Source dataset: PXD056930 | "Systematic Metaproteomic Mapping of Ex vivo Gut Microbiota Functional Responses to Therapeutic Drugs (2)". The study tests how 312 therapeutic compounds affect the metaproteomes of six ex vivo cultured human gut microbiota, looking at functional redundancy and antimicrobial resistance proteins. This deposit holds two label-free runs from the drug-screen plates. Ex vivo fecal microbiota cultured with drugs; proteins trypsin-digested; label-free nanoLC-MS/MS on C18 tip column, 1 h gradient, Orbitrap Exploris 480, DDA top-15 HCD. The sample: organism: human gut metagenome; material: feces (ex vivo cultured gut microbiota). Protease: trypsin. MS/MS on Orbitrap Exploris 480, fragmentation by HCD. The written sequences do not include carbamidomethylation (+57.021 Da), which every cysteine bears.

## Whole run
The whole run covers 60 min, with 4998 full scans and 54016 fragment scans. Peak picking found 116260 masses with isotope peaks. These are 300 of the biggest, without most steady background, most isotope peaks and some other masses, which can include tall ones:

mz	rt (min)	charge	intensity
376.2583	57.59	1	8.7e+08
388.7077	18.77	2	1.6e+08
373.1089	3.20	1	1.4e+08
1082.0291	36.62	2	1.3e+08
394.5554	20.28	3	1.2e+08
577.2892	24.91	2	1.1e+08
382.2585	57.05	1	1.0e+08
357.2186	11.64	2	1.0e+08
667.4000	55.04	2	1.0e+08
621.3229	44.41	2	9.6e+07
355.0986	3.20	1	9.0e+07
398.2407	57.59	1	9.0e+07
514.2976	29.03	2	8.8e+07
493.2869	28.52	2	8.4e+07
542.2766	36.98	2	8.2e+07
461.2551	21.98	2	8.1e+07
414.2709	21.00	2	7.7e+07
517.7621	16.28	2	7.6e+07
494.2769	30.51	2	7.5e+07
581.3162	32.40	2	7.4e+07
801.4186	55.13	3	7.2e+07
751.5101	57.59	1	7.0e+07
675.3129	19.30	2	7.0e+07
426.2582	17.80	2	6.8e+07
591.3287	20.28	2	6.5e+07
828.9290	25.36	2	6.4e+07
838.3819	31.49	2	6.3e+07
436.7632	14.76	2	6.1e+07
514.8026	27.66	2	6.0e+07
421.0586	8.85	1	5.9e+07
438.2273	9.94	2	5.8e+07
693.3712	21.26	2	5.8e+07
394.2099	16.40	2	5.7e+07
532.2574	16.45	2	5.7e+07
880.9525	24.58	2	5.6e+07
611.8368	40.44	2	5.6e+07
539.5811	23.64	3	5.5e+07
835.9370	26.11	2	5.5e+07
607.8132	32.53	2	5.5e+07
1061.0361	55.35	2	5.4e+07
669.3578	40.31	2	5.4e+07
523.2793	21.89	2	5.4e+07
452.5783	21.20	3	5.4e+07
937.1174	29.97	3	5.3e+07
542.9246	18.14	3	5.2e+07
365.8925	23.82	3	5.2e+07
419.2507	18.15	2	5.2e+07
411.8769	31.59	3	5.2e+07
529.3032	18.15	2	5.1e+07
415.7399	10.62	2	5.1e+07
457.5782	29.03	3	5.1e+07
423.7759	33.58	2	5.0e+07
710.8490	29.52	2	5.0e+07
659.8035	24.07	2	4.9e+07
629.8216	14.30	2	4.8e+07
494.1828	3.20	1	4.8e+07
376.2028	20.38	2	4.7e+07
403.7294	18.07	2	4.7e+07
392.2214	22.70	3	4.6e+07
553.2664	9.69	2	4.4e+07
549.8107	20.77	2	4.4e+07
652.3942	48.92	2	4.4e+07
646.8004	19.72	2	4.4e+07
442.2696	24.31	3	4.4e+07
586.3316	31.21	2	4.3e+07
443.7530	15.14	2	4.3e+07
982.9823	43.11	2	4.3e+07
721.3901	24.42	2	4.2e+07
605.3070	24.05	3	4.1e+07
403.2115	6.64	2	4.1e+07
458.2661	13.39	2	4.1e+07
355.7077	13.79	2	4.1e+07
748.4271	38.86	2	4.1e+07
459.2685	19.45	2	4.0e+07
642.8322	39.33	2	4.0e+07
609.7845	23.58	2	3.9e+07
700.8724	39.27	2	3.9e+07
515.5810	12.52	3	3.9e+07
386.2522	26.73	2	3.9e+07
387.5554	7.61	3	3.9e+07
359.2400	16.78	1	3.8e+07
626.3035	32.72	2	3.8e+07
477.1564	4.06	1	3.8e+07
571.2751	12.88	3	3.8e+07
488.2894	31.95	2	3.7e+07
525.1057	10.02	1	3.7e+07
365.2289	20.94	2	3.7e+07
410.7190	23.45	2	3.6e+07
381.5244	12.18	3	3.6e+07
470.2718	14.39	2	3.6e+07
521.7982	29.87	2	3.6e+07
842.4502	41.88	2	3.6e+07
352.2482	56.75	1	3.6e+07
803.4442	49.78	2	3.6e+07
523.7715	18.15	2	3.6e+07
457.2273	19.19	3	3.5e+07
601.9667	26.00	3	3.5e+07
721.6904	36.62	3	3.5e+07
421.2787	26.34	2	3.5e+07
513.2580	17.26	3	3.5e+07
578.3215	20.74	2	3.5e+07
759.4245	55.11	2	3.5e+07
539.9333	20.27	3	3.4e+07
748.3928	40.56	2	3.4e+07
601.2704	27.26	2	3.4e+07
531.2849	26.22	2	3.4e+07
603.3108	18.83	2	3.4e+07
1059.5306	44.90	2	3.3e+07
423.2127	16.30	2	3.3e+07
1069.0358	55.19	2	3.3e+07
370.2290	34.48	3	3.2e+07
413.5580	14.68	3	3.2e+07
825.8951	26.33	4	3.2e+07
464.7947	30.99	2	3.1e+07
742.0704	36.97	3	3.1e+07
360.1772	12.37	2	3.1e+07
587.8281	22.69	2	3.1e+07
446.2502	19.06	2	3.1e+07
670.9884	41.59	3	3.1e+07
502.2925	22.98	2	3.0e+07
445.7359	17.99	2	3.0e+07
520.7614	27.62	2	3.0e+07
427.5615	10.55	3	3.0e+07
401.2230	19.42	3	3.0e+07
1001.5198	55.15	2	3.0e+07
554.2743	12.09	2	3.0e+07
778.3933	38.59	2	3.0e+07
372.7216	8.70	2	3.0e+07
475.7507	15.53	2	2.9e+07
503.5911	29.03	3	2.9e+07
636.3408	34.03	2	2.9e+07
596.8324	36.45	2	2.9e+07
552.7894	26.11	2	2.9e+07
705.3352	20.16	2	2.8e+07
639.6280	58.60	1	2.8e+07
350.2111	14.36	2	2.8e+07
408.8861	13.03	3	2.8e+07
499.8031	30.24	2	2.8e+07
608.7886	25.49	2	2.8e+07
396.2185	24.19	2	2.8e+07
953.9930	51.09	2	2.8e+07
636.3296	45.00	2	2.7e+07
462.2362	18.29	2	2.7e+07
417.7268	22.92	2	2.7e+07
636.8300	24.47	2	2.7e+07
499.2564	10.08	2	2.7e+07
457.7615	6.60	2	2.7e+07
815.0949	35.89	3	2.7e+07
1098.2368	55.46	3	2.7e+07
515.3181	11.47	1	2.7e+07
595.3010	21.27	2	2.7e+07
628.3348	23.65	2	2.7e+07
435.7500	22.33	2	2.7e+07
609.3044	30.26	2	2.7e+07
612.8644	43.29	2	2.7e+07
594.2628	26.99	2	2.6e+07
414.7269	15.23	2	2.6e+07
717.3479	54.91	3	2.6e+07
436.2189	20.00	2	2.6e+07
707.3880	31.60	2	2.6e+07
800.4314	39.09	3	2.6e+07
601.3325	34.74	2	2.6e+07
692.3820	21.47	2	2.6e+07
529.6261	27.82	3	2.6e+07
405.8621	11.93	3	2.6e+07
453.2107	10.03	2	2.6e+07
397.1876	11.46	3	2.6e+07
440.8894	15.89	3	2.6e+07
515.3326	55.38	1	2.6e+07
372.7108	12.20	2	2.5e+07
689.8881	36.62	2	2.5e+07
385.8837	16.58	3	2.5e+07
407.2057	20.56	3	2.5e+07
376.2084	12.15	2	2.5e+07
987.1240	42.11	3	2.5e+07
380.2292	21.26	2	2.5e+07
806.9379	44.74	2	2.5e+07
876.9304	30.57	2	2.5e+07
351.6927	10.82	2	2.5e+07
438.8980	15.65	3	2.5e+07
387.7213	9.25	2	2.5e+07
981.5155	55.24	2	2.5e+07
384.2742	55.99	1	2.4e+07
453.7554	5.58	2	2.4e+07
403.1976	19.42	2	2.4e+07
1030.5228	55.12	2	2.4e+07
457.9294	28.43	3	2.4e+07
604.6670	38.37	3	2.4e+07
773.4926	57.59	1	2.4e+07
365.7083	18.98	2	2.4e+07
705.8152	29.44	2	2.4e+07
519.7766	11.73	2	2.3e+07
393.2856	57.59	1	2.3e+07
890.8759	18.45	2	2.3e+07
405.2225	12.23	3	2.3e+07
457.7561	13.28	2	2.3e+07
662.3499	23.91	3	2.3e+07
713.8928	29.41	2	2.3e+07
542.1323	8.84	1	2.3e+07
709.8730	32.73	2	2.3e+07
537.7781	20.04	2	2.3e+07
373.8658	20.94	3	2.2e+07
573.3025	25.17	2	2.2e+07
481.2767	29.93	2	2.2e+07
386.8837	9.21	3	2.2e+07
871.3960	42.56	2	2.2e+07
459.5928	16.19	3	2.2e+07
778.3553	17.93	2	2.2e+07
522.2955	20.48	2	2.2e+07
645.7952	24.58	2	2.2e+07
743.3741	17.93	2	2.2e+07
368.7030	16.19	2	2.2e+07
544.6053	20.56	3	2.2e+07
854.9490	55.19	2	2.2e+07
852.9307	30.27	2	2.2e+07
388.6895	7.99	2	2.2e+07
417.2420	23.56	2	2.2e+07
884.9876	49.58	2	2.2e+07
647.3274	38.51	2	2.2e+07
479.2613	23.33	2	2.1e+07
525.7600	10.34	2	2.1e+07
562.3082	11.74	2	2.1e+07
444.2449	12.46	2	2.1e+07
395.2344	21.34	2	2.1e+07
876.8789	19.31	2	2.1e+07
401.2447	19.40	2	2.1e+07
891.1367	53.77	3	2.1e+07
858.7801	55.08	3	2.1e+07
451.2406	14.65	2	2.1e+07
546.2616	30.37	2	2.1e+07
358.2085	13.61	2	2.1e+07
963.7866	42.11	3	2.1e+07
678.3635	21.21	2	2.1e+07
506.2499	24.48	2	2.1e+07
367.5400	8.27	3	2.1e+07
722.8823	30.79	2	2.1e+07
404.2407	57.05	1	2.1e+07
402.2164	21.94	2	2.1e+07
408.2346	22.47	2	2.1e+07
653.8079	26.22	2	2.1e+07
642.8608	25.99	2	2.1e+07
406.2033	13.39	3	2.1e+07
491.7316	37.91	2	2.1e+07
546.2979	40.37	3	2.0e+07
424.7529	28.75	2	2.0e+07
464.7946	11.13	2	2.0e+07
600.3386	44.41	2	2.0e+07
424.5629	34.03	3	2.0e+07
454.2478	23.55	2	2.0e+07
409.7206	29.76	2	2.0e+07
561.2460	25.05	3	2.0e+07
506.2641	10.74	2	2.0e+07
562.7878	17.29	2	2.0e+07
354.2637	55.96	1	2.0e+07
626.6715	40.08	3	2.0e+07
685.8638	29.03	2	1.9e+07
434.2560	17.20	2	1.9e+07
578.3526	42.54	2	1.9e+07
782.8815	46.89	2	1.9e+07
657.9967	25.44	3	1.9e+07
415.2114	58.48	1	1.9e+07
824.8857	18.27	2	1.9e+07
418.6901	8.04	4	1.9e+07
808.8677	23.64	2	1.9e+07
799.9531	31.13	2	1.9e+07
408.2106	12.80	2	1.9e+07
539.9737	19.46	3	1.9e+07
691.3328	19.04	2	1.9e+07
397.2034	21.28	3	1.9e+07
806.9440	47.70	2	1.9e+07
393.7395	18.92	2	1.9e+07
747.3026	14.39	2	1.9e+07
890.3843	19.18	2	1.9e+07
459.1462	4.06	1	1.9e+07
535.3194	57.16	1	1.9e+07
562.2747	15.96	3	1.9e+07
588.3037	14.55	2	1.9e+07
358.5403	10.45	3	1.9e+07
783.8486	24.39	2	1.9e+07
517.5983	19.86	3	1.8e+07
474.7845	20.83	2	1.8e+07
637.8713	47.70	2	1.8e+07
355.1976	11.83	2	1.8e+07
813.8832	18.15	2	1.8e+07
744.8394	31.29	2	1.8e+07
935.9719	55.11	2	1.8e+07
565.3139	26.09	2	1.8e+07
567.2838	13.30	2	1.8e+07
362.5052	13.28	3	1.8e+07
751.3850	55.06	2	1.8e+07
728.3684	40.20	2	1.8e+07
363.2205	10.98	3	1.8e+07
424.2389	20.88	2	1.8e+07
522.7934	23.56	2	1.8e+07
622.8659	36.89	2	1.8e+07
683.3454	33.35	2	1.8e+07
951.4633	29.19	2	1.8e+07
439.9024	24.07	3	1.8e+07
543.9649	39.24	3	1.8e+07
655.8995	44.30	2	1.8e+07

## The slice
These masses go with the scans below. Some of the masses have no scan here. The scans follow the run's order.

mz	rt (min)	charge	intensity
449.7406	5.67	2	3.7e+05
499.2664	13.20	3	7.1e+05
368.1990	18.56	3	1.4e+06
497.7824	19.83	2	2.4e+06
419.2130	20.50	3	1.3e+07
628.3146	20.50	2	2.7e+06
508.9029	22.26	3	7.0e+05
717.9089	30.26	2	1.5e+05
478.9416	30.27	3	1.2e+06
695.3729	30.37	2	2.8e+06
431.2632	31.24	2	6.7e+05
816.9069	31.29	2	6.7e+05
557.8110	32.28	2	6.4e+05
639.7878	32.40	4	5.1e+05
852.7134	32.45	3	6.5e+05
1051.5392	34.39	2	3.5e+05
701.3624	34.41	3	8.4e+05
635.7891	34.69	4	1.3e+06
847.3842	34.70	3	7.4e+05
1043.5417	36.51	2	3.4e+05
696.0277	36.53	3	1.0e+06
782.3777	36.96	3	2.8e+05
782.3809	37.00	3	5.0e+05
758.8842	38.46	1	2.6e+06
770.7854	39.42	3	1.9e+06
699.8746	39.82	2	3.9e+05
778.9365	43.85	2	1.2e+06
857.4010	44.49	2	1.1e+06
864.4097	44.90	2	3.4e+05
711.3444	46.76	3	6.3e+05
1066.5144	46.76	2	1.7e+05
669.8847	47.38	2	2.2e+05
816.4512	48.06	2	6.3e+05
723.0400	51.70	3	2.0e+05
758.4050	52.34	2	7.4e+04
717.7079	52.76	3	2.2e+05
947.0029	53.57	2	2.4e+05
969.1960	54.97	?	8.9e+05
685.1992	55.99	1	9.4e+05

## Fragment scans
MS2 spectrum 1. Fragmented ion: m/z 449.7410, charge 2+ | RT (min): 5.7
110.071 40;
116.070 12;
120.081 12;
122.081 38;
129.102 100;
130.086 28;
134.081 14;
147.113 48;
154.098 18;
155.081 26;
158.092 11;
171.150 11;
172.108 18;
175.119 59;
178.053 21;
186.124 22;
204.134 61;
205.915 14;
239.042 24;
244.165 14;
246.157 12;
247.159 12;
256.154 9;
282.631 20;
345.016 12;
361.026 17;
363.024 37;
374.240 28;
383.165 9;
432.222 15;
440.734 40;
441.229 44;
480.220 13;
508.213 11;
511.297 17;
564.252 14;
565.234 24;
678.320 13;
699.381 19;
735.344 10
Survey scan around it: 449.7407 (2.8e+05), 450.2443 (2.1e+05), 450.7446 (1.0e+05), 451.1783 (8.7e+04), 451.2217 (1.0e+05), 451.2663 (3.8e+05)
Fragment ions: 110.071: Imm-H, 129.102: y1-H2O, 130.086: y1-NH3, 147.113: y1, 172.108: a2, 186.124: y2-H2O, 204.134: y2, 256.154: y5++, 282.631: b6-H2O++, 374.240: y4, 383.165: int(STHG), 440.734: p-H2O++, 441.229: p-NH3++, 508.213: b5-NH3, 511.297: y5, 564.252: b6-H2O, 565.234: b6-NH3, 678.320: b7-NH3, 699.381: y7, 735.344: b8-NH3
Ranked matches:
1) QASTHGIGK (99%)

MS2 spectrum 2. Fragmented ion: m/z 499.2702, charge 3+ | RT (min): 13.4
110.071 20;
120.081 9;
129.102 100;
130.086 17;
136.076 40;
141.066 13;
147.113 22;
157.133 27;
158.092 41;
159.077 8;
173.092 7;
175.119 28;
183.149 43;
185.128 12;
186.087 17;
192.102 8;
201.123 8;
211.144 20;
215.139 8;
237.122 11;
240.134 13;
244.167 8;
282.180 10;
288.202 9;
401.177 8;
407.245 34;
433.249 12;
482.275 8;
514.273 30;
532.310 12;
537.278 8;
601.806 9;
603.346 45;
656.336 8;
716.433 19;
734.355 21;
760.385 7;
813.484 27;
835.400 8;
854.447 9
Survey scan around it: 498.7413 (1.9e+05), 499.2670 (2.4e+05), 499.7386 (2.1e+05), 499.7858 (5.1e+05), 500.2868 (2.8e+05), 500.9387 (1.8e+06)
Fragment ions: 110.071: Imm-H, 157.133: a2, 158.092: y1-NH3, 175.119: y1, 185.128: b2, 288.202: y2, 656.336: y11++, 854.447: y7
Ranked matches:
1) ALEAEKTHAQELR (90%)

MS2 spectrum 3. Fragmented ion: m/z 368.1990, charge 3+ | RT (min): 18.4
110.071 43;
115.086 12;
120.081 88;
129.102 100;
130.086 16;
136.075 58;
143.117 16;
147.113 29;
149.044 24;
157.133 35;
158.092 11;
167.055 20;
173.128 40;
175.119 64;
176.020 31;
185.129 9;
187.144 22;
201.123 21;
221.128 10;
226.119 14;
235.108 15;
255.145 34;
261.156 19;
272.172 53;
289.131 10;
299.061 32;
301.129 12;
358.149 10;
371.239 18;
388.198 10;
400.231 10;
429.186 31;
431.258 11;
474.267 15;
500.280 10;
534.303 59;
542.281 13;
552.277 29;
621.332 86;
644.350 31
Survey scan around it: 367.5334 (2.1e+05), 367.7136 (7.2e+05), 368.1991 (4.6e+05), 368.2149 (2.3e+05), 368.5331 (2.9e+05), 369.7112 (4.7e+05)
Fragment ions: 120.081: Imm-F, 158.092: y1-NH3, 175.119: y1, 255.145: y2-NH3, 272.172: y2, 388.198: int(CKV), 400.231: y3, 644.350: y5
Ranked matches:
1) ACKVPFQPR (99%)

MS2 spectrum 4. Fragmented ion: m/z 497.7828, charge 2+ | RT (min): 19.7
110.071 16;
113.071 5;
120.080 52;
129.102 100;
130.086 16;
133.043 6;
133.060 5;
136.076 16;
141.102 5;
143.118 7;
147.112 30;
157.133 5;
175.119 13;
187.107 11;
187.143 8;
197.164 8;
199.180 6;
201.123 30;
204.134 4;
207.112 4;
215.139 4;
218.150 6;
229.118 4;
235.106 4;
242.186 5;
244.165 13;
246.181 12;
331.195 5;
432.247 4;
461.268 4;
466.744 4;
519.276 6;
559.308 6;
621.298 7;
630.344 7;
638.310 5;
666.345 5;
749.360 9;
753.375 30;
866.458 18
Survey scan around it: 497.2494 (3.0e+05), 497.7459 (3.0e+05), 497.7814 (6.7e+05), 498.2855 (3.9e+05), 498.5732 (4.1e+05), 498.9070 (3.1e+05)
Fragment ions: 120.080: Imm-F, 129.102: y1-H2O, 130.086: y1-NH3, 147.112: y1, 242.186: b2, 246.181: y2, 432.247: y4, 519.276: y5, 666.345: y6, 753.375: y7, 866.458: y8
Ranked matches:
1) KLSFSGEVK (99%)

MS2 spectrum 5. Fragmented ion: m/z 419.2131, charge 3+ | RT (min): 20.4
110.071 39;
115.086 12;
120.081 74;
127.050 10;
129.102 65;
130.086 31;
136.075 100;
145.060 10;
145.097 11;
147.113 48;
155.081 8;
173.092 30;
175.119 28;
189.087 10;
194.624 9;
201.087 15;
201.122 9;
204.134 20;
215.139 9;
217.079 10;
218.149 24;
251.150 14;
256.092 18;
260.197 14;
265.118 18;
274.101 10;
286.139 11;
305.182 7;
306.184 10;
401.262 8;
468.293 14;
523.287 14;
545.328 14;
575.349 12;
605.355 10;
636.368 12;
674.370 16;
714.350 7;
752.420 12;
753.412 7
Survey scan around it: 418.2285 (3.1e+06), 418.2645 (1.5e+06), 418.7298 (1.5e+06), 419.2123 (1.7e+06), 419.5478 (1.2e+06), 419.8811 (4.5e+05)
Fragment ions: 110.071: Imm-H, 120.081: Imm-F, 129.102: y1-H2O, 130.086: y1-NH3, 147.113: y1, 201.122: y2-NH3, 218.149: y2, 468.293: y4, 605.355: y5, 752.420: y6
Ranked matches:
1) MGSEVFHHLAK (99%)

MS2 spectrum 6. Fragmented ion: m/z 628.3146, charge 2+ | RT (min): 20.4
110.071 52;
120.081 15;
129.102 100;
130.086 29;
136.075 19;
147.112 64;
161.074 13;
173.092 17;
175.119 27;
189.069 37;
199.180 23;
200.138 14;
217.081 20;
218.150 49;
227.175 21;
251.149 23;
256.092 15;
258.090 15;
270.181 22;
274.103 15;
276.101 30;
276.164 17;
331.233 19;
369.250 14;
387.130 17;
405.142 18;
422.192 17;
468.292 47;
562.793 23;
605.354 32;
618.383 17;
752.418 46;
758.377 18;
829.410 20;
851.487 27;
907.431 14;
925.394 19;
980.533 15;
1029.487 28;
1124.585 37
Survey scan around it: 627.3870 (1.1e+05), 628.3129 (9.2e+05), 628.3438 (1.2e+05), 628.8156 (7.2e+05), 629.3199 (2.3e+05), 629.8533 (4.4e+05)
The same neutral mass as scan 5, in a different charge state and at about the same time. The peaks in common include that scan's y1, y2, y4, y5 and y6.
Fragment ions: 110.071: Imm-H, 120.081: Imm-F, 129.102: y1-H2O, 130.086: y1-NH3, 147.112: y1, 161.074: a2, 189.069: b2, 200.138: y2-H2O, 217.081: int(SE), 218.150: y2, 251.149: int(HL), 256.092: int(GSE-H2O), 258.090: b3-H2O, 274.103: int(GSE), 276.101: b3, 331.233: y3, 387.130: b4-H2O, 405.142: b4, 422.192: int(FHH), 468.292: y4, 562.793: y10++, 605.354: y5, 752.418: y6, 851.487: y7, 925.394: b8, 980.533: y8, 1124.585: y10
Ranked matches:
1) MGSEVFHHLAK (99%)

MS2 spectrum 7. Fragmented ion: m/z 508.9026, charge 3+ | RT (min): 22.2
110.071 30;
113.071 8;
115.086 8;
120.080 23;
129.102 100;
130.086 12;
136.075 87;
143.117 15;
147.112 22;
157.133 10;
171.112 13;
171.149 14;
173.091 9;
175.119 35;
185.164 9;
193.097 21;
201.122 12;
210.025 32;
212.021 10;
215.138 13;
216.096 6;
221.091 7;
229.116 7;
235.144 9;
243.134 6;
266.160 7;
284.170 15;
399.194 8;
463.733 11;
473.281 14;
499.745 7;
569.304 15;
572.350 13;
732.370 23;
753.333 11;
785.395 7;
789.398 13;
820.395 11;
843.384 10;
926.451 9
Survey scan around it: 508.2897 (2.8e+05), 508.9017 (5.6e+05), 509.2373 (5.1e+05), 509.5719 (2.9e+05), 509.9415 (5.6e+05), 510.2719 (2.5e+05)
Fragment ions: 110.071: Imm-H, 129.102: y1-H2O, 130.086: y1-NH3, 136.075: Imm-Y, 143.117: a2, 147.112: y1, 171.112: b2, 266.160: y2-H2O, 284.170: y2, 399.194: y3, 569.304: y5, 732.370: y6
Ranked matches:
1) IGYDNTEYGIDHK (99%)

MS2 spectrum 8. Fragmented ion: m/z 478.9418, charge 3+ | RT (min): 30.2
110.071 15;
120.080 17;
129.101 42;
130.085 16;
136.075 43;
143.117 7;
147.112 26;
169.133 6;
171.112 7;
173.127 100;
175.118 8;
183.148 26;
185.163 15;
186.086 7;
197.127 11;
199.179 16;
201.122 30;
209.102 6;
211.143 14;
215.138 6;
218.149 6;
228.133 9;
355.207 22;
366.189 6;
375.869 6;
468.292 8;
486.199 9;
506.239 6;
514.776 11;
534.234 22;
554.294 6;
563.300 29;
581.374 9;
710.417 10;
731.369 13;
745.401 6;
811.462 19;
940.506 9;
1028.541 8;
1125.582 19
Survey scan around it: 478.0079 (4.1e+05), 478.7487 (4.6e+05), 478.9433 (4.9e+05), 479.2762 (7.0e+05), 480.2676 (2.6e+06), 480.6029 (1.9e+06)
Fragment ions: 110.071: Imm-H, 129.101: y1-H2O, 130.085: y1-NH3, 136.075: Imm-Y, 147.112: y1, 169.133: a2, 197.127: b2, 375.869: y10+++, 514.776: y9++, 554.294: y5, 563.300: y10++, 1028.541: y9, 1125.582: y10
Ranked matches:
1) VPLPPYITHAAQK (90%)

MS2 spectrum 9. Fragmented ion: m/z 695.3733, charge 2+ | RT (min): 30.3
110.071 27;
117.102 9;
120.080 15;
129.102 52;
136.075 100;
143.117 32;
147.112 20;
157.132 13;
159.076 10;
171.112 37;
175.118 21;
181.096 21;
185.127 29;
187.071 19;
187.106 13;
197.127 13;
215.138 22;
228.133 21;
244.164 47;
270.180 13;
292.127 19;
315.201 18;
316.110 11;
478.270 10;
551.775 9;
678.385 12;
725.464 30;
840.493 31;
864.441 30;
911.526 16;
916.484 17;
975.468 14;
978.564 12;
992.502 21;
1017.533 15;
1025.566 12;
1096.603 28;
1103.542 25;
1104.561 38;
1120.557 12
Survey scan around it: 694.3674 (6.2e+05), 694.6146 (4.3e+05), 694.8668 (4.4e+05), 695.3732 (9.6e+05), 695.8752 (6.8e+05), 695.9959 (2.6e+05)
Fragment ions: 129.102: y1-H2O, 136.075: Imm-Y, 143.117: a2, 147.112: y1, 159.076: int(GE-CO), 171.112: b2, 187.071: int(GE), 228.133: int(VQ), 244.164: y2, 270.180: b3, 315.201: y3, 551.775: y10-H2O++, 678.385: y6, 864.441: y8, 975.468: y9-NH3, 992.502: y9, 1120.557: y10
Ranked matches:
1) GLVQQGESLYAPK (99%)

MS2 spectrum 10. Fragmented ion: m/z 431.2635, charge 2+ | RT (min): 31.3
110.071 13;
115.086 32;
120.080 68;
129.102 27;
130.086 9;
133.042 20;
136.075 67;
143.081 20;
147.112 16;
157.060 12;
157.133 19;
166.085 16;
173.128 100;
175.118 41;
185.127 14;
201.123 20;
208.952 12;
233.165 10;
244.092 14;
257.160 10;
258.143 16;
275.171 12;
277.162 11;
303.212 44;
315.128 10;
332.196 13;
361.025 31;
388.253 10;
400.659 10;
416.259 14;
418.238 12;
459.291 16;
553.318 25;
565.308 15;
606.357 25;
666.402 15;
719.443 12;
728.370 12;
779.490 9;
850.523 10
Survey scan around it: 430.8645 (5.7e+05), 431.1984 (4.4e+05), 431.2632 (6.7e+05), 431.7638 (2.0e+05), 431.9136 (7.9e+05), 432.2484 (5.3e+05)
Fragment ions: 115.086: a2, 120.080: Imm-F, 129.102: y1-H2O, 130.086: y1-NH3, 143.081: b2, 147.112: y1, 257.160: y2-H2O, 258.143: y2-NH3, 275.171: y2, 332.196: int(ALF), 388.253: y3, 459.291: y4, 606.357: y5, 719.443: y6
Ranked matches:
1) AALFALQK (99%)
Likely also present: SLNEALIHAGIR (3+), giving 175.118: y1, 201.123: b2, 416.259: y4, 553.318: y5, 666.402: y6, 779.490: y7, 850.523: y8

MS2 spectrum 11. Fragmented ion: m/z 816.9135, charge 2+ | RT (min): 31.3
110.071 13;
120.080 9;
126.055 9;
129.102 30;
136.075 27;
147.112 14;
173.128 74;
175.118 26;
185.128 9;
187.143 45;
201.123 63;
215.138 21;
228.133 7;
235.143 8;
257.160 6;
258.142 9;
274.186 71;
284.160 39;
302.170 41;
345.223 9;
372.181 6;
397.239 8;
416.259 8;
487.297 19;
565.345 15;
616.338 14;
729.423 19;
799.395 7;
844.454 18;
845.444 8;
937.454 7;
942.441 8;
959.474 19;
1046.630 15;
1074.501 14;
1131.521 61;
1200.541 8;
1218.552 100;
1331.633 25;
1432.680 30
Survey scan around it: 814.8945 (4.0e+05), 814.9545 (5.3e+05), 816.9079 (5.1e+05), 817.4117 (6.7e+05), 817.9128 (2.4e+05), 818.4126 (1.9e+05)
Fragment ions: 173.128: a2, 175.118: y1, 187.143: int(TL-CO), 201.123: b2, 215.138: int(TL), 257.160: y2-NH3, 258.142: int(LSG), 274.186: y2, 284.160: b3-H2O, 302.170: b3, 345.223: y3, 397.239: b4-H2O, 416.259: y4, 487.297: y5, 616.338: y6, 729.423: y7, 844.454: y8, 942.441: y9-NH3, 959.474: y9, 1074.501: y10, 1131.521: y11, 1200.541: y12-H2O, 1218.552: y12, 1331.633: y13, 1432.680: y14
Ranked matches:
1) TVTLSGDDDLEAAAVR (90%)

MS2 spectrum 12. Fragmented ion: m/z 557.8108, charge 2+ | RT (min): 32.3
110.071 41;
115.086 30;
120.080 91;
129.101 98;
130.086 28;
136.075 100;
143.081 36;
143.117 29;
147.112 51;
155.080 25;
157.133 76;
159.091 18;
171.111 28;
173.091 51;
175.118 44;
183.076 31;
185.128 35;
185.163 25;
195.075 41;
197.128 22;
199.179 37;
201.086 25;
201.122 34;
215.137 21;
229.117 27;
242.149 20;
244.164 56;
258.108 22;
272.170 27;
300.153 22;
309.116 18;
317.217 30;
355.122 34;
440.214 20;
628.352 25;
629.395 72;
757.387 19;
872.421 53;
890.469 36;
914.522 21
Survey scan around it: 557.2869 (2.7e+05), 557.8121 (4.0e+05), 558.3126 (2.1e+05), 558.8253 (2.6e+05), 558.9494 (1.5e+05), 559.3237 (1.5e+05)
Fragment ions: 129.101: y1-H2O, 130.086: y1-NH3, 147.112: y1, 173.091: a2, 183.076: b2-H2O, 201.086: b2, 242.149: int(AAV), 258.108: b3, 300.153: int(DIA), 317.217: y3, 355.122: b4-H2O, 629.395: y7, 914.522: y10
Ranked matches:
1) EAGDIAAAVGLK (85%)

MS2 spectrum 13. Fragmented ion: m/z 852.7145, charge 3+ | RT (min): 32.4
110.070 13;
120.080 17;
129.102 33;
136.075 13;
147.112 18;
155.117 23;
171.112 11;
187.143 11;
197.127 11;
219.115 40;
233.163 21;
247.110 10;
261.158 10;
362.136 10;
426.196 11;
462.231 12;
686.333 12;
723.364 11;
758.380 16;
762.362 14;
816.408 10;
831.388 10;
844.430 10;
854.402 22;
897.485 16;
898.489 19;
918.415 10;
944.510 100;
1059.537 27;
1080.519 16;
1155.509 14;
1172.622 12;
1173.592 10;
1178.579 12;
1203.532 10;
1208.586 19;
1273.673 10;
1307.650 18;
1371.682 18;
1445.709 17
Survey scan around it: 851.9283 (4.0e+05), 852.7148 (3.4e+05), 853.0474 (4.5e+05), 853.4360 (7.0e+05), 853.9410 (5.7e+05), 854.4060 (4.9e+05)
Fragment ions: 110.070: Imm-H, 120.080: Imm-F, 129.102: y1-H2O, 147.112: y1, 219.115: a2, 247.110: b2, 362.136: b3, 462.231: y3, 758.380: y6, 918.415: y7, 1155.509: y19++, 1203.532: y10
Ranked matches:
1) M[Oxidation]VDALQFHEEHGEVCPAQWEK (90%)

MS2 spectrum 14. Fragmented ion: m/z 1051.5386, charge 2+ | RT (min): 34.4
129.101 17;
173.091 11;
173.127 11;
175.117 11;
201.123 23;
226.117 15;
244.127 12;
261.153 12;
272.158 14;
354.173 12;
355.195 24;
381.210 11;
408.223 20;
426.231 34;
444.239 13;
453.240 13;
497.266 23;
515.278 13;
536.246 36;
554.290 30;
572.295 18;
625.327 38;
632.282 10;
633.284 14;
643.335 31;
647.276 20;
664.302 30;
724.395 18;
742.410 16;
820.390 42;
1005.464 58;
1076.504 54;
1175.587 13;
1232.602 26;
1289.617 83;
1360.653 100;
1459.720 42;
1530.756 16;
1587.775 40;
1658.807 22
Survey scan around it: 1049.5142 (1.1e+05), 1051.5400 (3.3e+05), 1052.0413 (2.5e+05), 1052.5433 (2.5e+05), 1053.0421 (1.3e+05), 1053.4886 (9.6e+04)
Fragment ions: 129.101: y1-H2O, 173.091: int(AT), 173.127: a2, 201.123: b2, 244.127: y2-NH3, 261.153: y2, 272.158: b3, 355.195: b4-H2O, 426.231: b5-H2O, 444.239: b5, 497.266: b6-H2O, 515.278: b6, 536.246: y5, 554.290: b7-H2O, 572.295: b7, 625.327: b8-H2O, 643.335: b8, 647.276: y6-NH3, 664.302: y6, 724.395: b9-H2O, 742.410: b9, 820.390: y8, 1005.464: y10, 1076.504: y11, 1232.602: y13, 1289.617: y14, 1360.653: y15, 1459.720: y16, 1530.756: y17, 1587.775: y18, 1658.807: y19
Ranked matches:
1) SLATAAGAVAGGVAGQGVQGAM[Oxidation]NK (99%)

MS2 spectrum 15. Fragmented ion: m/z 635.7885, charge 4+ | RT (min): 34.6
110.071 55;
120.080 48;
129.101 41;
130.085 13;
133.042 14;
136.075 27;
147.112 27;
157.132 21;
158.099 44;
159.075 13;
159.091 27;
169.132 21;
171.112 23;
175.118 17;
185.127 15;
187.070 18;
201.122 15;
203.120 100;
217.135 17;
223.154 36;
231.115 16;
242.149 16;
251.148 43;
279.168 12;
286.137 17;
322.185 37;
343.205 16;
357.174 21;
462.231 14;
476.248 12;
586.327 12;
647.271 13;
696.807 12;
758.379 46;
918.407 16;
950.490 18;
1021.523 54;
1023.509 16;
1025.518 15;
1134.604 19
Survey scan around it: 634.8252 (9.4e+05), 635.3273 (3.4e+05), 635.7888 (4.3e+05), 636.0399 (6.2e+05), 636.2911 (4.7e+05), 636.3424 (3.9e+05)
Compared with scan 13, this peptide measures about 16.00 Da lighter. Recurring here: scan 13's y1, y3, y6 and y7. Moved by the same mass: scan 13's b2 to 231.115.
Fragment ions: 110.071: Imm-H, 120.080: Imm-F, 129.101: y1-H2O, 130.085: y1-NH3, 133.042: Imm-C(cam), 147.112: y1, 159.091: Imm-W, 203.120: a2, 231.115: b2, 286.137: int(VDA), 462.231: y3, 758.379: y6, 918.407: y7
Ranked matches:
1) MVDALQFHEEHGEVCPAQWEK (90%)
Likely also present: HLAEITGIDFR (2+), giving 175.118: y1, 251.148: b2, 322.185: b3, 950.490: b9, 1021.523: y9, 1134.604: y10

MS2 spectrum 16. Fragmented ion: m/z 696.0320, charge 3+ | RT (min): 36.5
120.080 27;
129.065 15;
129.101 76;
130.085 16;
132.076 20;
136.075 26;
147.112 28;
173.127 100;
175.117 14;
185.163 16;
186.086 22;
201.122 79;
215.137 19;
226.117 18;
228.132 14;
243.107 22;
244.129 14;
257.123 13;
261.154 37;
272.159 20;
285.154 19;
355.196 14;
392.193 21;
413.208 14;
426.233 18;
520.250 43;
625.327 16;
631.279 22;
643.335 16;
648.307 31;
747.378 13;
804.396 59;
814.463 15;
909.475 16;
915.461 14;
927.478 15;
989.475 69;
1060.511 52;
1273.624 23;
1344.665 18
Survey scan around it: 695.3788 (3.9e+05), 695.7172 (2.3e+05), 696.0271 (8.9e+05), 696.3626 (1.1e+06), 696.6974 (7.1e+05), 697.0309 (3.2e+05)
Compared with scan 14, this peptide measures about 15.99 Da lighter. The peaks in common include that scan's b2, b3, b8 and y2. Moved by the same mass: scan 14's y5 to 520.250, y6 to 648.307, y8 to 804.396, y10 to 989.475, y11 to 1060.511.
Fragment ions: 129.065: int(AG), 129.101: y1-H2O, 130.085: y1-NH3, 147.112: y1, 173.127: a2, 186.086: int(GQ), 201.122: b2, 228.132: int(VQ), 243.107: int(GQG), 244.129: y2-NH3, 257.123: int(AGQ), 261.154: y2, 272.159: b3, 285.154: int(QGV), 355.196: b4-H2O, 392.193: y3, 413.208: int(QGVQ), 426.233: b5-H2O, 520.250: y5, 625.327: b8-H2O, 631.279: y6-NH3, 643.335: b8, 648.307: y6, 747.378: y7, 804.396: y8, 909.475: b12-H2O, 927.478: b12, 989.475: y10, 1060.511: y11, 1273.624: y14, 1344.665: y15
Ranked matches:
1) SLATAAGAVAGGVAGQGVQGAMNK (99%)

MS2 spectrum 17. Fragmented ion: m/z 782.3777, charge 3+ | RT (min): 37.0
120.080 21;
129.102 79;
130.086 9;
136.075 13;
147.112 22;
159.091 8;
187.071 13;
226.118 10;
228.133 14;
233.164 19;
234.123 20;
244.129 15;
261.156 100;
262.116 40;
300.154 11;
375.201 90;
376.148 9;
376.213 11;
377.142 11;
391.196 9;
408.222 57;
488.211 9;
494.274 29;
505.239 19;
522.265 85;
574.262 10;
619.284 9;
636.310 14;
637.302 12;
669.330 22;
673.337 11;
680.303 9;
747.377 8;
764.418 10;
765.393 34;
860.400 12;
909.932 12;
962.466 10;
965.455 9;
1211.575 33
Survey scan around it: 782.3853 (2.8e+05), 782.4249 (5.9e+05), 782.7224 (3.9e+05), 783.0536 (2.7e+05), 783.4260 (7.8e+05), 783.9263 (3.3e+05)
Fragment ions: 120.080: Imm-F, 129.102: y1-H2O, 130.086: y1-NH3, 147.112: y1, 187.071: b2, 244.129: y2-H2O, 300.154: b3, 673.337: y12++, 860.400: y15++, 909.932: y16++, 965.455: y17-NH3++
Ranked matches:
1) EGIVQVVCDPDRPEVFATADK (90%)

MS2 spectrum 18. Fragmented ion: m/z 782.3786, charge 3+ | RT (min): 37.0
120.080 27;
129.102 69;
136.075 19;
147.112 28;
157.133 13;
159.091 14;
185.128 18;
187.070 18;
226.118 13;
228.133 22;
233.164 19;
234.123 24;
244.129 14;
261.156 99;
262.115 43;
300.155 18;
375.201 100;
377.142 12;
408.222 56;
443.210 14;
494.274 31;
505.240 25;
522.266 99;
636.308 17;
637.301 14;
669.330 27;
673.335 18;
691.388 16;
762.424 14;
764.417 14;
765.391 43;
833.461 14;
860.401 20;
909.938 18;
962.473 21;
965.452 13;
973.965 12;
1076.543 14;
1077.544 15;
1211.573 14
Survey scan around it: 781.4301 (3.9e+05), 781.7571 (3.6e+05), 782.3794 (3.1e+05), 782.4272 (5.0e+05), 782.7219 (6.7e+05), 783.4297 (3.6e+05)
The same precursor as scan 17 and at about the same time. Recurring here: that scan's b2, b3, y1, y12++, y15++ and y16++.
Fragment ions: 120.080: Imm-F, 129.102: y1-H2O, 147.112: y1, 187.070: b2, 244.129: y2-H2O, 300.155: b3, 673.335: y12++, 860.401: y15++, 909.938: y16++, 965.452: y17-NH3++, 973.965: y17++
Ranked matches:
1) EGIVQVVCDPDRPEVFATADK (90%)
Likely also present: IAEEIGKTPVQVNEAAGFVVNR (3+), giving 185.128: b2, 443.210: b4, 691.388: y6, 762.424: y7, 833.461: y8, 1076.543: y10

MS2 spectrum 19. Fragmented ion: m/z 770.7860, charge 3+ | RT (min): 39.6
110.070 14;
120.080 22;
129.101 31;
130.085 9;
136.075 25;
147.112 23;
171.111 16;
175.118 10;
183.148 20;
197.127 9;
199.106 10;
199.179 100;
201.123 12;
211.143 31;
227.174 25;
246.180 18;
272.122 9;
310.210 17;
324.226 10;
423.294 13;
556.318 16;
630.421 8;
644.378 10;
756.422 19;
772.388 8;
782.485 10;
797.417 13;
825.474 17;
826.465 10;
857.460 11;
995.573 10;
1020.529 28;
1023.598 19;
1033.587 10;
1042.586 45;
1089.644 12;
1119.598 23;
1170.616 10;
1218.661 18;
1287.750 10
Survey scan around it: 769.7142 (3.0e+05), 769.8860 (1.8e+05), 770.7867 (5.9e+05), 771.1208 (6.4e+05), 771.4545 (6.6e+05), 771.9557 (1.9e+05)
Fragment ions: 129.101: y1-H2O, 130.085: y1-NH3, 147.112: y1, 199.179: a2, 227.174: b2, 246.180: y2, 630.421: y6, 644.378: y13++, 1023.598: b10, 1033.587: y21-H2O++, 1042.586: y21++, 1089.644: y11, 1287.750: y13
Ranked matches:
1) LIGSAQRVPTPTGSTTILTAVVK (90%)

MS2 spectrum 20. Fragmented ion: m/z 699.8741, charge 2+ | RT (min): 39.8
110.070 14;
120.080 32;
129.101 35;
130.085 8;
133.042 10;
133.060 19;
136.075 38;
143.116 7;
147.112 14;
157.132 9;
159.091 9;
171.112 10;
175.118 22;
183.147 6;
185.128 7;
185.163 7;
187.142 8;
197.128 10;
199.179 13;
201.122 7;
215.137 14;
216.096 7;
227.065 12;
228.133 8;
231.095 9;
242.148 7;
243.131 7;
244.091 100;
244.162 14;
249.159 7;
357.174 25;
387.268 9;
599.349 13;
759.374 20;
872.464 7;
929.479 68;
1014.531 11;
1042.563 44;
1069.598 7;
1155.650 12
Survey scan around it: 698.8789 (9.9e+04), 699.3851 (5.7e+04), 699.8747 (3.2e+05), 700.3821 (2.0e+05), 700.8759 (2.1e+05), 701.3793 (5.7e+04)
Fragment ions: 133.042: Imm-C(cam), 143.116: int(IG-CO), 171.112: int(IG), 175.118: y1, 216.096: a2, 227.065: b2-NH3, 242.148: int(QI), 244.091: b2, 357.174: b3, 387.268: y3, 599.349: y5, 759.374: y6, 872.464: y7, 929.479: y8, 1042.563: y9, 1155.650: y10
Ranked matches:
1) DQIIGICPDLVR (99%)

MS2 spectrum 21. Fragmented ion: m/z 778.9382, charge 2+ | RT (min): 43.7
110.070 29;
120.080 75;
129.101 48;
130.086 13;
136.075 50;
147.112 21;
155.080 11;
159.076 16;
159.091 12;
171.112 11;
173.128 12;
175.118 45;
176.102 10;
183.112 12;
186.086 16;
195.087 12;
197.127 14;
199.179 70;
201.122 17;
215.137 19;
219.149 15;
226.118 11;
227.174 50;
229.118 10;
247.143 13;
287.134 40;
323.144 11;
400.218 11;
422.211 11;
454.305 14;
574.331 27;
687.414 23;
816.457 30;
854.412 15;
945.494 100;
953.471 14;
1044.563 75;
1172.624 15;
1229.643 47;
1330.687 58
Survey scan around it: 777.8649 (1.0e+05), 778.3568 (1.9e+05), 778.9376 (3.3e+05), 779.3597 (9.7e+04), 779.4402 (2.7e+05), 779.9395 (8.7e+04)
Fragment ions: 159.076: int(TG), 175.118: y1, 186.086: int(GQ), 197.127: int(LT-H2O), 199.179: a2, 201.122: int(VE-CO), 215.137: int(LT), 227.174: b2, 229.118: int(VE), 287.134: int(TGQ), 400.218: y7-NH3++, 574.331: y5, 687.414: y6, 816.457: y7, 945.494: y8, 1044.563: y9, 1172.624: y10, 1229.643: y11, 1330.687: y12
Ranked matches:
1) LLTGQVEELTNAIR (99%)

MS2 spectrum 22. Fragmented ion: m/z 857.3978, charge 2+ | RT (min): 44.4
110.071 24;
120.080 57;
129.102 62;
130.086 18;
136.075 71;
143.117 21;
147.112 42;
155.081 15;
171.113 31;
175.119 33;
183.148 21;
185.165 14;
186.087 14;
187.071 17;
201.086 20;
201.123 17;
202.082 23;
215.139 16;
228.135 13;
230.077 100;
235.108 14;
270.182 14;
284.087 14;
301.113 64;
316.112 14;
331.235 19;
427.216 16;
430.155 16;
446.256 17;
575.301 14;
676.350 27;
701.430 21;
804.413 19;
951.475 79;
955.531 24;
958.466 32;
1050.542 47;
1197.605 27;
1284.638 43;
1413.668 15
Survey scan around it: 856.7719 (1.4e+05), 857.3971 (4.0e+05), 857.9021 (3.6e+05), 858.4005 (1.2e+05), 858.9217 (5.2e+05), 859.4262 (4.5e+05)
Fragment ions: 120.080: Imm-F, 129.102: y1-H2O, 130.086: y1-NH3, 147.112: y1, 187.071: int(DA), 201.086: int(AE), 202.082: a2, 230.077: b2, 235.108: int(SF), 284.087: b3-NH3, 301.113: b3, 316.112: int(DAE), 331.235: y3, 430.155: b4, 446.256: y4, 575.301: y5, 676.350: y6, 804.413: y7, 951.475: y8, 1050.542: y9, 1197.605: y10, 1284.638: y11
Ranked matches:
1) NDAESFVFQTEDALK (99%)

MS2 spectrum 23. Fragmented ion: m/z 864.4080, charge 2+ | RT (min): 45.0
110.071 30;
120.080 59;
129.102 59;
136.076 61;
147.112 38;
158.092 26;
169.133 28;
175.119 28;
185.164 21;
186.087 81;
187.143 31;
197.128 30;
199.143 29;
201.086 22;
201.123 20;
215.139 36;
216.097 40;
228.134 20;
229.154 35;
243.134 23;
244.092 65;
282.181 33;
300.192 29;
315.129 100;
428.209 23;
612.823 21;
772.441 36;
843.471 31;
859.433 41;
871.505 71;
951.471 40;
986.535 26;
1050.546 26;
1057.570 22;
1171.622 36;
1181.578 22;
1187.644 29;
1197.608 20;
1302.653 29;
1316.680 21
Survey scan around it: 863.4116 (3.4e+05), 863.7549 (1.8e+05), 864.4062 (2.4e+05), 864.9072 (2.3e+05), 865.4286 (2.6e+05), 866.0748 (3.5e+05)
Fragment ions: none made
Ranked matches: no confident match

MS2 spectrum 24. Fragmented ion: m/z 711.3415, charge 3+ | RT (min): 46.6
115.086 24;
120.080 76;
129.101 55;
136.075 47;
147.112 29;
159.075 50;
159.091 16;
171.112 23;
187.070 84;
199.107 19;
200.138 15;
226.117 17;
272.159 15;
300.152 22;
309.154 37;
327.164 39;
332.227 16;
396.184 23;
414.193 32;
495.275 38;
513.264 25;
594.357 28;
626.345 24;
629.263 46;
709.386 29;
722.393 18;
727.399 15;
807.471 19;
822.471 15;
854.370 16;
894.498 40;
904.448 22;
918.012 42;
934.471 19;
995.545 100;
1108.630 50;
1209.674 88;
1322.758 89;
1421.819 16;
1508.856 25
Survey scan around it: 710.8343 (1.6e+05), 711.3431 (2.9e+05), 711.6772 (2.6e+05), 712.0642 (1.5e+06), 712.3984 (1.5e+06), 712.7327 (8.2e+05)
Fragment ions: 120.080: Imm-F, 129.101: y1-H2O, 136.075: Imm-Y, 147.112: y1, 159.091: Imm-W, 629.263: b6, 854.370: b8, 904.448: y7
Ranked matches:
1) DGHYGVPQFNINNLEWTK (60%)
Likely also present: DAIPTQSVLTITSNVVYGKK (3+), giving 187.070: b2, 332.227: y3, 594.357: y5, 807.471: y7, 894.498: y8, 1108.630: y10

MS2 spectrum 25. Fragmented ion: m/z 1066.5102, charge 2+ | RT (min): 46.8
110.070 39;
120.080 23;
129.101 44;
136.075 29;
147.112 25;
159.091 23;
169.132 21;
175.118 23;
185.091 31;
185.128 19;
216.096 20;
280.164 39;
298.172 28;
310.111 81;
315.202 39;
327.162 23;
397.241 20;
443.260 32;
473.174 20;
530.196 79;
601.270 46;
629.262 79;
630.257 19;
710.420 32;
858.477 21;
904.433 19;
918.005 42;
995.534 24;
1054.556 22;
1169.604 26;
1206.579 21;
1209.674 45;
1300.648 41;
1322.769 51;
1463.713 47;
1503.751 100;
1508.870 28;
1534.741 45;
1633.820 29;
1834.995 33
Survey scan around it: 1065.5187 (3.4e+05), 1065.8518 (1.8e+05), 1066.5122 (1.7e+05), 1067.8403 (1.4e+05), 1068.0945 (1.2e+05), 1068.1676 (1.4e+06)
Fragment ions: 110.070: Imm-H, 120.080: Imm-F, 129.101: y1-H2O, 136.075: Imm-Y, 147.112: y1, 159.091: Imm-W, 310.111: b3, 473.174: b4, 530.196: b5, 601.270: a6, 629.262: b6, 1503.751: y12
Ranked matches:
1) DGHYGVPQFNINNLEWTK (90%)

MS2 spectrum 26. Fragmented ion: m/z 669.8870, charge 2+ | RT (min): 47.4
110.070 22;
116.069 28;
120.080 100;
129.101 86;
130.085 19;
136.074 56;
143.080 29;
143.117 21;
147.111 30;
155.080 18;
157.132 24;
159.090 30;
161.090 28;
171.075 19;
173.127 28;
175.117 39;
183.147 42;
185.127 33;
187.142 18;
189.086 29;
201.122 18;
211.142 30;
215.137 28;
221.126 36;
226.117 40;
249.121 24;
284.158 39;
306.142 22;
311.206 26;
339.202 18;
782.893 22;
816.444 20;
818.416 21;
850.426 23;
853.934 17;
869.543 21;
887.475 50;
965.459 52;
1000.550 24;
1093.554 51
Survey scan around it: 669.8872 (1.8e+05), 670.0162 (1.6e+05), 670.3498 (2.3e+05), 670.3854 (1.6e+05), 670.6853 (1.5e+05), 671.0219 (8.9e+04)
Fragment ions: 129.101: y1-H2O, 130.085: y1-NH3, 147.111: y1, 226.117: b3, 311.206: a4, 339.202: b4, 816.444: y8, 887.475: y9, 1000.550: y10
Ranked matches:
1) AGPLLAAELDALGK (90%)

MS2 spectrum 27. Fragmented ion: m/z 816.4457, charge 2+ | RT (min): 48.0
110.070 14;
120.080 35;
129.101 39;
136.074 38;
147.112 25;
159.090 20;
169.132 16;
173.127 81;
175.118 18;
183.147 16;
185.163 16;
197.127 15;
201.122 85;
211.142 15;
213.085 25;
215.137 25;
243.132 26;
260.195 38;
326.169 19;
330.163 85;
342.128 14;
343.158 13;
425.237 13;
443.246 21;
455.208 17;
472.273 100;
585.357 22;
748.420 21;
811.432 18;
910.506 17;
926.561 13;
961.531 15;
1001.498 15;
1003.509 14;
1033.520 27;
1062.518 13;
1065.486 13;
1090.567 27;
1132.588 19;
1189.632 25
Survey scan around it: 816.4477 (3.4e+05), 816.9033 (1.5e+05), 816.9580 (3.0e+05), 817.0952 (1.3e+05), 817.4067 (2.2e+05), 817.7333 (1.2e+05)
Fragment ions: 129.101: y1-H2O, 136.074: Imm-Y, 147.112: y1, 173.127: a2, 183.147: int(LP-CO), 201.122: b2, 211.142: int(LP), 213.085: int(PD), 215.137: int(LE-CO), 243.132: int(LE), 260.195: y2, 326.169: int(LPD), 330.163: b3, 343.158: int(VEN), 425.237: b4-H2O, 443.246: b4, 472.273: y4, 585.357: y5, 748.420: y6, 961.531: y8, 1090.567: y9, 1189.632: y10
Ranked matches:
1) SLEIVENVYLPDIK (99%)

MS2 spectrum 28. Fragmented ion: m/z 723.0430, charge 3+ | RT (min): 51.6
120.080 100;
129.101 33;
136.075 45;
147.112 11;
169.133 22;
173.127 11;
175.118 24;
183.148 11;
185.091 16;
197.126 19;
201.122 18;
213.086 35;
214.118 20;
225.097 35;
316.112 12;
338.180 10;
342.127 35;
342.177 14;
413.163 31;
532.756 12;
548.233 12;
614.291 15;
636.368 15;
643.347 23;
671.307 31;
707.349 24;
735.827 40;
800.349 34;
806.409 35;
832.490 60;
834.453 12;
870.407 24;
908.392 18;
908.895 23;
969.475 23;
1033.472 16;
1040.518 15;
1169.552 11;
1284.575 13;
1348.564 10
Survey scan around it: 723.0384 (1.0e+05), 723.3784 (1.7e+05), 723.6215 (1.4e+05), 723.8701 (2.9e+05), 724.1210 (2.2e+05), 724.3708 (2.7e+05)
Fragment ions: 120.080: Imm-F, 175.118: y1, 214.118: b2, 342.177: b3, 834.453: y7, 1040.518: b10-NH3
Ranked matches:
1) VNQIGTLTETFEAIEM[Oxidation]AKR (60%)

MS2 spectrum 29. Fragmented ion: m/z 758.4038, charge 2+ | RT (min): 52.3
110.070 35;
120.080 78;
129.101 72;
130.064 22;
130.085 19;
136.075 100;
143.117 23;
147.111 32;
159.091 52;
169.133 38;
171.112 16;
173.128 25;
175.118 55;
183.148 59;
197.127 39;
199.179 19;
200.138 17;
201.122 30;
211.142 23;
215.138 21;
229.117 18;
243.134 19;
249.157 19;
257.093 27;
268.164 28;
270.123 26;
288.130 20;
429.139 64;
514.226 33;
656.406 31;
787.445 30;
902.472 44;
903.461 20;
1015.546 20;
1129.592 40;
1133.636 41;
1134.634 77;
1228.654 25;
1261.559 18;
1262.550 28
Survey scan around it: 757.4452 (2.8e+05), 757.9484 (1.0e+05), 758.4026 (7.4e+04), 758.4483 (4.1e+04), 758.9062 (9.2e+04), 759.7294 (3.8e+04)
Fragment ions: 159.091: Imm-W, 175.118: y1, 270.123: b2-H2O, 288.130: b2, 656.406: y6, 787.445: y7, 902.472: y8, 1015.546: y9, 1129.592: y10, 1228.654: y11
Ranked matches:
1) WTVNLDMPALSLR (99%)

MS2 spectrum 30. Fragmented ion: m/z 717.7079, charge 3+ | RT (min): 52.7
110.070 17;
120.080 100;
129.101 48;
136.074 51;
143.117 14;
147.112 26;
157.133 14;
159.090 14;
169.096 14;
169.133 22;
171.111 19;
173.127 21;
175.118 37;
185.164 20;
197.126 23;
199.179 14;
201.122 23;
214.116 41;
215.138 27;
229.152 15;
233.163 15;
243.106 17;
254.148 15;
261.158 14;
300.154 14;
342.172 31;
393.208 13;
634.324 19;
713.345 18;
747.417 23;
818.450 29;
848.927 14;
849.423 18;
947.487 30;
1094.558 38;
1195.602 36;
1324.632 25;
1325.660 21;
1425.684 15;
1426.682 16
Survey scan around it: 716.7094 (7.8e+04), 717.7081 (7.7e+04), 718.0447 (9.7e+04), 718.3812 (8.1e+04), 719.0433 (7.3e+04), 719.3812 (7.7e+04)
Fragment ions: 120.080: Imm-F, 143.117: int(IG-CO), 171.111: int(IG), 175.118: y1, 197.126: int(TL-H2O), 214.116: b2, 215.138: int(TL), 243.106: int(NQ), 342.172: b3, 634.324: y5, 713.345: y12++, 747.417: y6, 818.450: y7, 848.927: y15++, 849.423: y15++ 13C, 947.487: y8, 1094.558: y9, 1195.602: y10, 1324.632: y11, 1425.684: y12, 1426.682: y12 13C
Ranked matches:
1) VNQIGTLTETFEAIEMAKR (99%)

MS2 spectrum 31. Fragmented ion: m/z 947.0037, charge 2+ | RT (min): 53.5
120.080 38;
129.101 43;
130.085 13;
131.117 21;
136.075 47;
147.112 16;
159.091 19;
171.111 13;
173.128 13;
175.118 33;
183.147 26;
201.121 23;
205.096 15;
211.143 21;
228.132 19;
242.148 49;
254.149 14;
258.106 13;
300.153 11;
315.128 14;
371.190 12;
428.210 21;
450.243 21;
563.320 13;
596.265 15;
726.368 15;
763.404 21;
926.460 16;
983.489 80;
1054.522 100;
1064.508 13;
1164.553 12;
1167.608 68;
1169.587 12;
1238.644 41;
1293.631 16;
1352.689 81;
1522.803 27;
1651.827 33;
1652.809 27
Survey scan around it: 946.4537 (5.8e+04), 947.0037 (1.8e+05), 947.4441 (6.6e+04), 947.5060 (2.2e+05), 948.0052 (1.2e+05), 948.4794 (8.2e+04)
Fragment ions: 120.080: Imm-F, 136.075: Imm-Y, 171.111: int(GI), 175.118: y1, 228.132: int(IN), 242.148: b2, 258.106: int(QE), 300.153: int(EGI), 315.128: int(QEG), 371.190: b3, 428.210: b4, 450.243: y3, 563.320: y4, 726.368: b7, 763.404: y6, 926.460: y7, 983.489: y8, 1054.522: y9, 1167.608: y10, 1238.644: y11, 1352.689: y12, 1522.803: y14, 1651.827: y15
Ranked matches:
1) IQEGINALAGYAEIFQR (90%)

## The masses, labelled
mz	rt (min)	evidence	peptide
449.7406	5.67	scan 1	QASTHGIGK
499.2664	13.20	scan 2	ALEAEKTHAQELR
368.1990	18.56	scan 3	ACKVPFQPR
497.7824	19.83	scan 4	KLSFSGEVK
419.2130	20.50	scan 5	MGSEVFHHLAK
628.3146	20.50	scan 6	MGSEVFHHLAK
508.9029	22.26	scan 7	IGYDNTEYGIDHK
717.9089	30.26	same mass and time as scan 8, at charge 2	VPLPPYITHAAQK
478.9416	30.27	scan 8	VPLPPYITHAAQK
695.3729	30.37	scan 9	GLVQQGESLYAPK
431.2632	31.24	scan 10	AALFALQK
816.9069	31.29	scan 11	TVTLSGDDDLEAAAVR
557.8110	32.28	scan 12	EAGDIAAAVGLK
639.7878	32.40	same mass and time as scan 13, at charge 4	M[Oxidation]VDALQFHEEHGEVCPAQWEK
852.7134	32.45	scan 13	M[Oxidation]VDALQFHEEHGEVCPAQWEK
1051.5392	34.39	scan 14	SLATAAGAVAGGVAGQGVQGAM[Oxidation]NK
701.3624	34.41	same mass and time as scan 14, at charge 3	SLATAAGAVAGGVAGQGVQGAM[Oxidation]NK
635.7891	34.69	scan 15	MVDALQFHEEHGEVCPAQWEK
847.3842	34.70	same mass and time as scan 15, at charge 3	MVDALQFHEEHGEVCPAQWEK
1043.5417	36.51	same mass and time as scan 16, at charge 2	SLATAAGAVAGGVAGQGVQGAMNK
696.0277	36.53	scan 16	SLATAAGAVAGGVAGQGVQGAMNK
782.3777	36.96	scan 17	EGIVQVVCDPDRPEVFATADK
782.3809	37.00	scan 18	EGIVQVVCDPDRPEVFATADK
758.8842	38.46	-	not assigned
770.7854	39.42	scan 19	LIGSAQRVPTPTGSTTILTAVVK
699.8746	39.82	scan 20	DQIIGICPDLVR
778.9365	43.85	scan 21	LLTGQVEELTNAIR
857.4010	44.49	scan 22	NDAESFVFQTEDALK
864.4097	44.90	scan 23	not assigned
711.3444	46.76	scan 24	DGHYGVPQFNINNLEWTK (uncertain)
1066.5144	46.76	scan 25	DGHYGVPQFNINNLEWTK
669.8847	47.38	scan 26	AGPLLAAELDALGK
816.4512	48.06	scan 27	SLEIVENVYLPDIK
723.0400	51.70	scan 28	VNQIGTLTETFEAIEM[Oxidation]AKR (uncertain)
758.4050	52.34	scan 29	WTVNLDMPALSLR
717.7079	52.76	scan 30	VNQIGTLTETFEAIEMAKR
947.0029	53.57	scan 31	IQEGINALAGYAEIFQR
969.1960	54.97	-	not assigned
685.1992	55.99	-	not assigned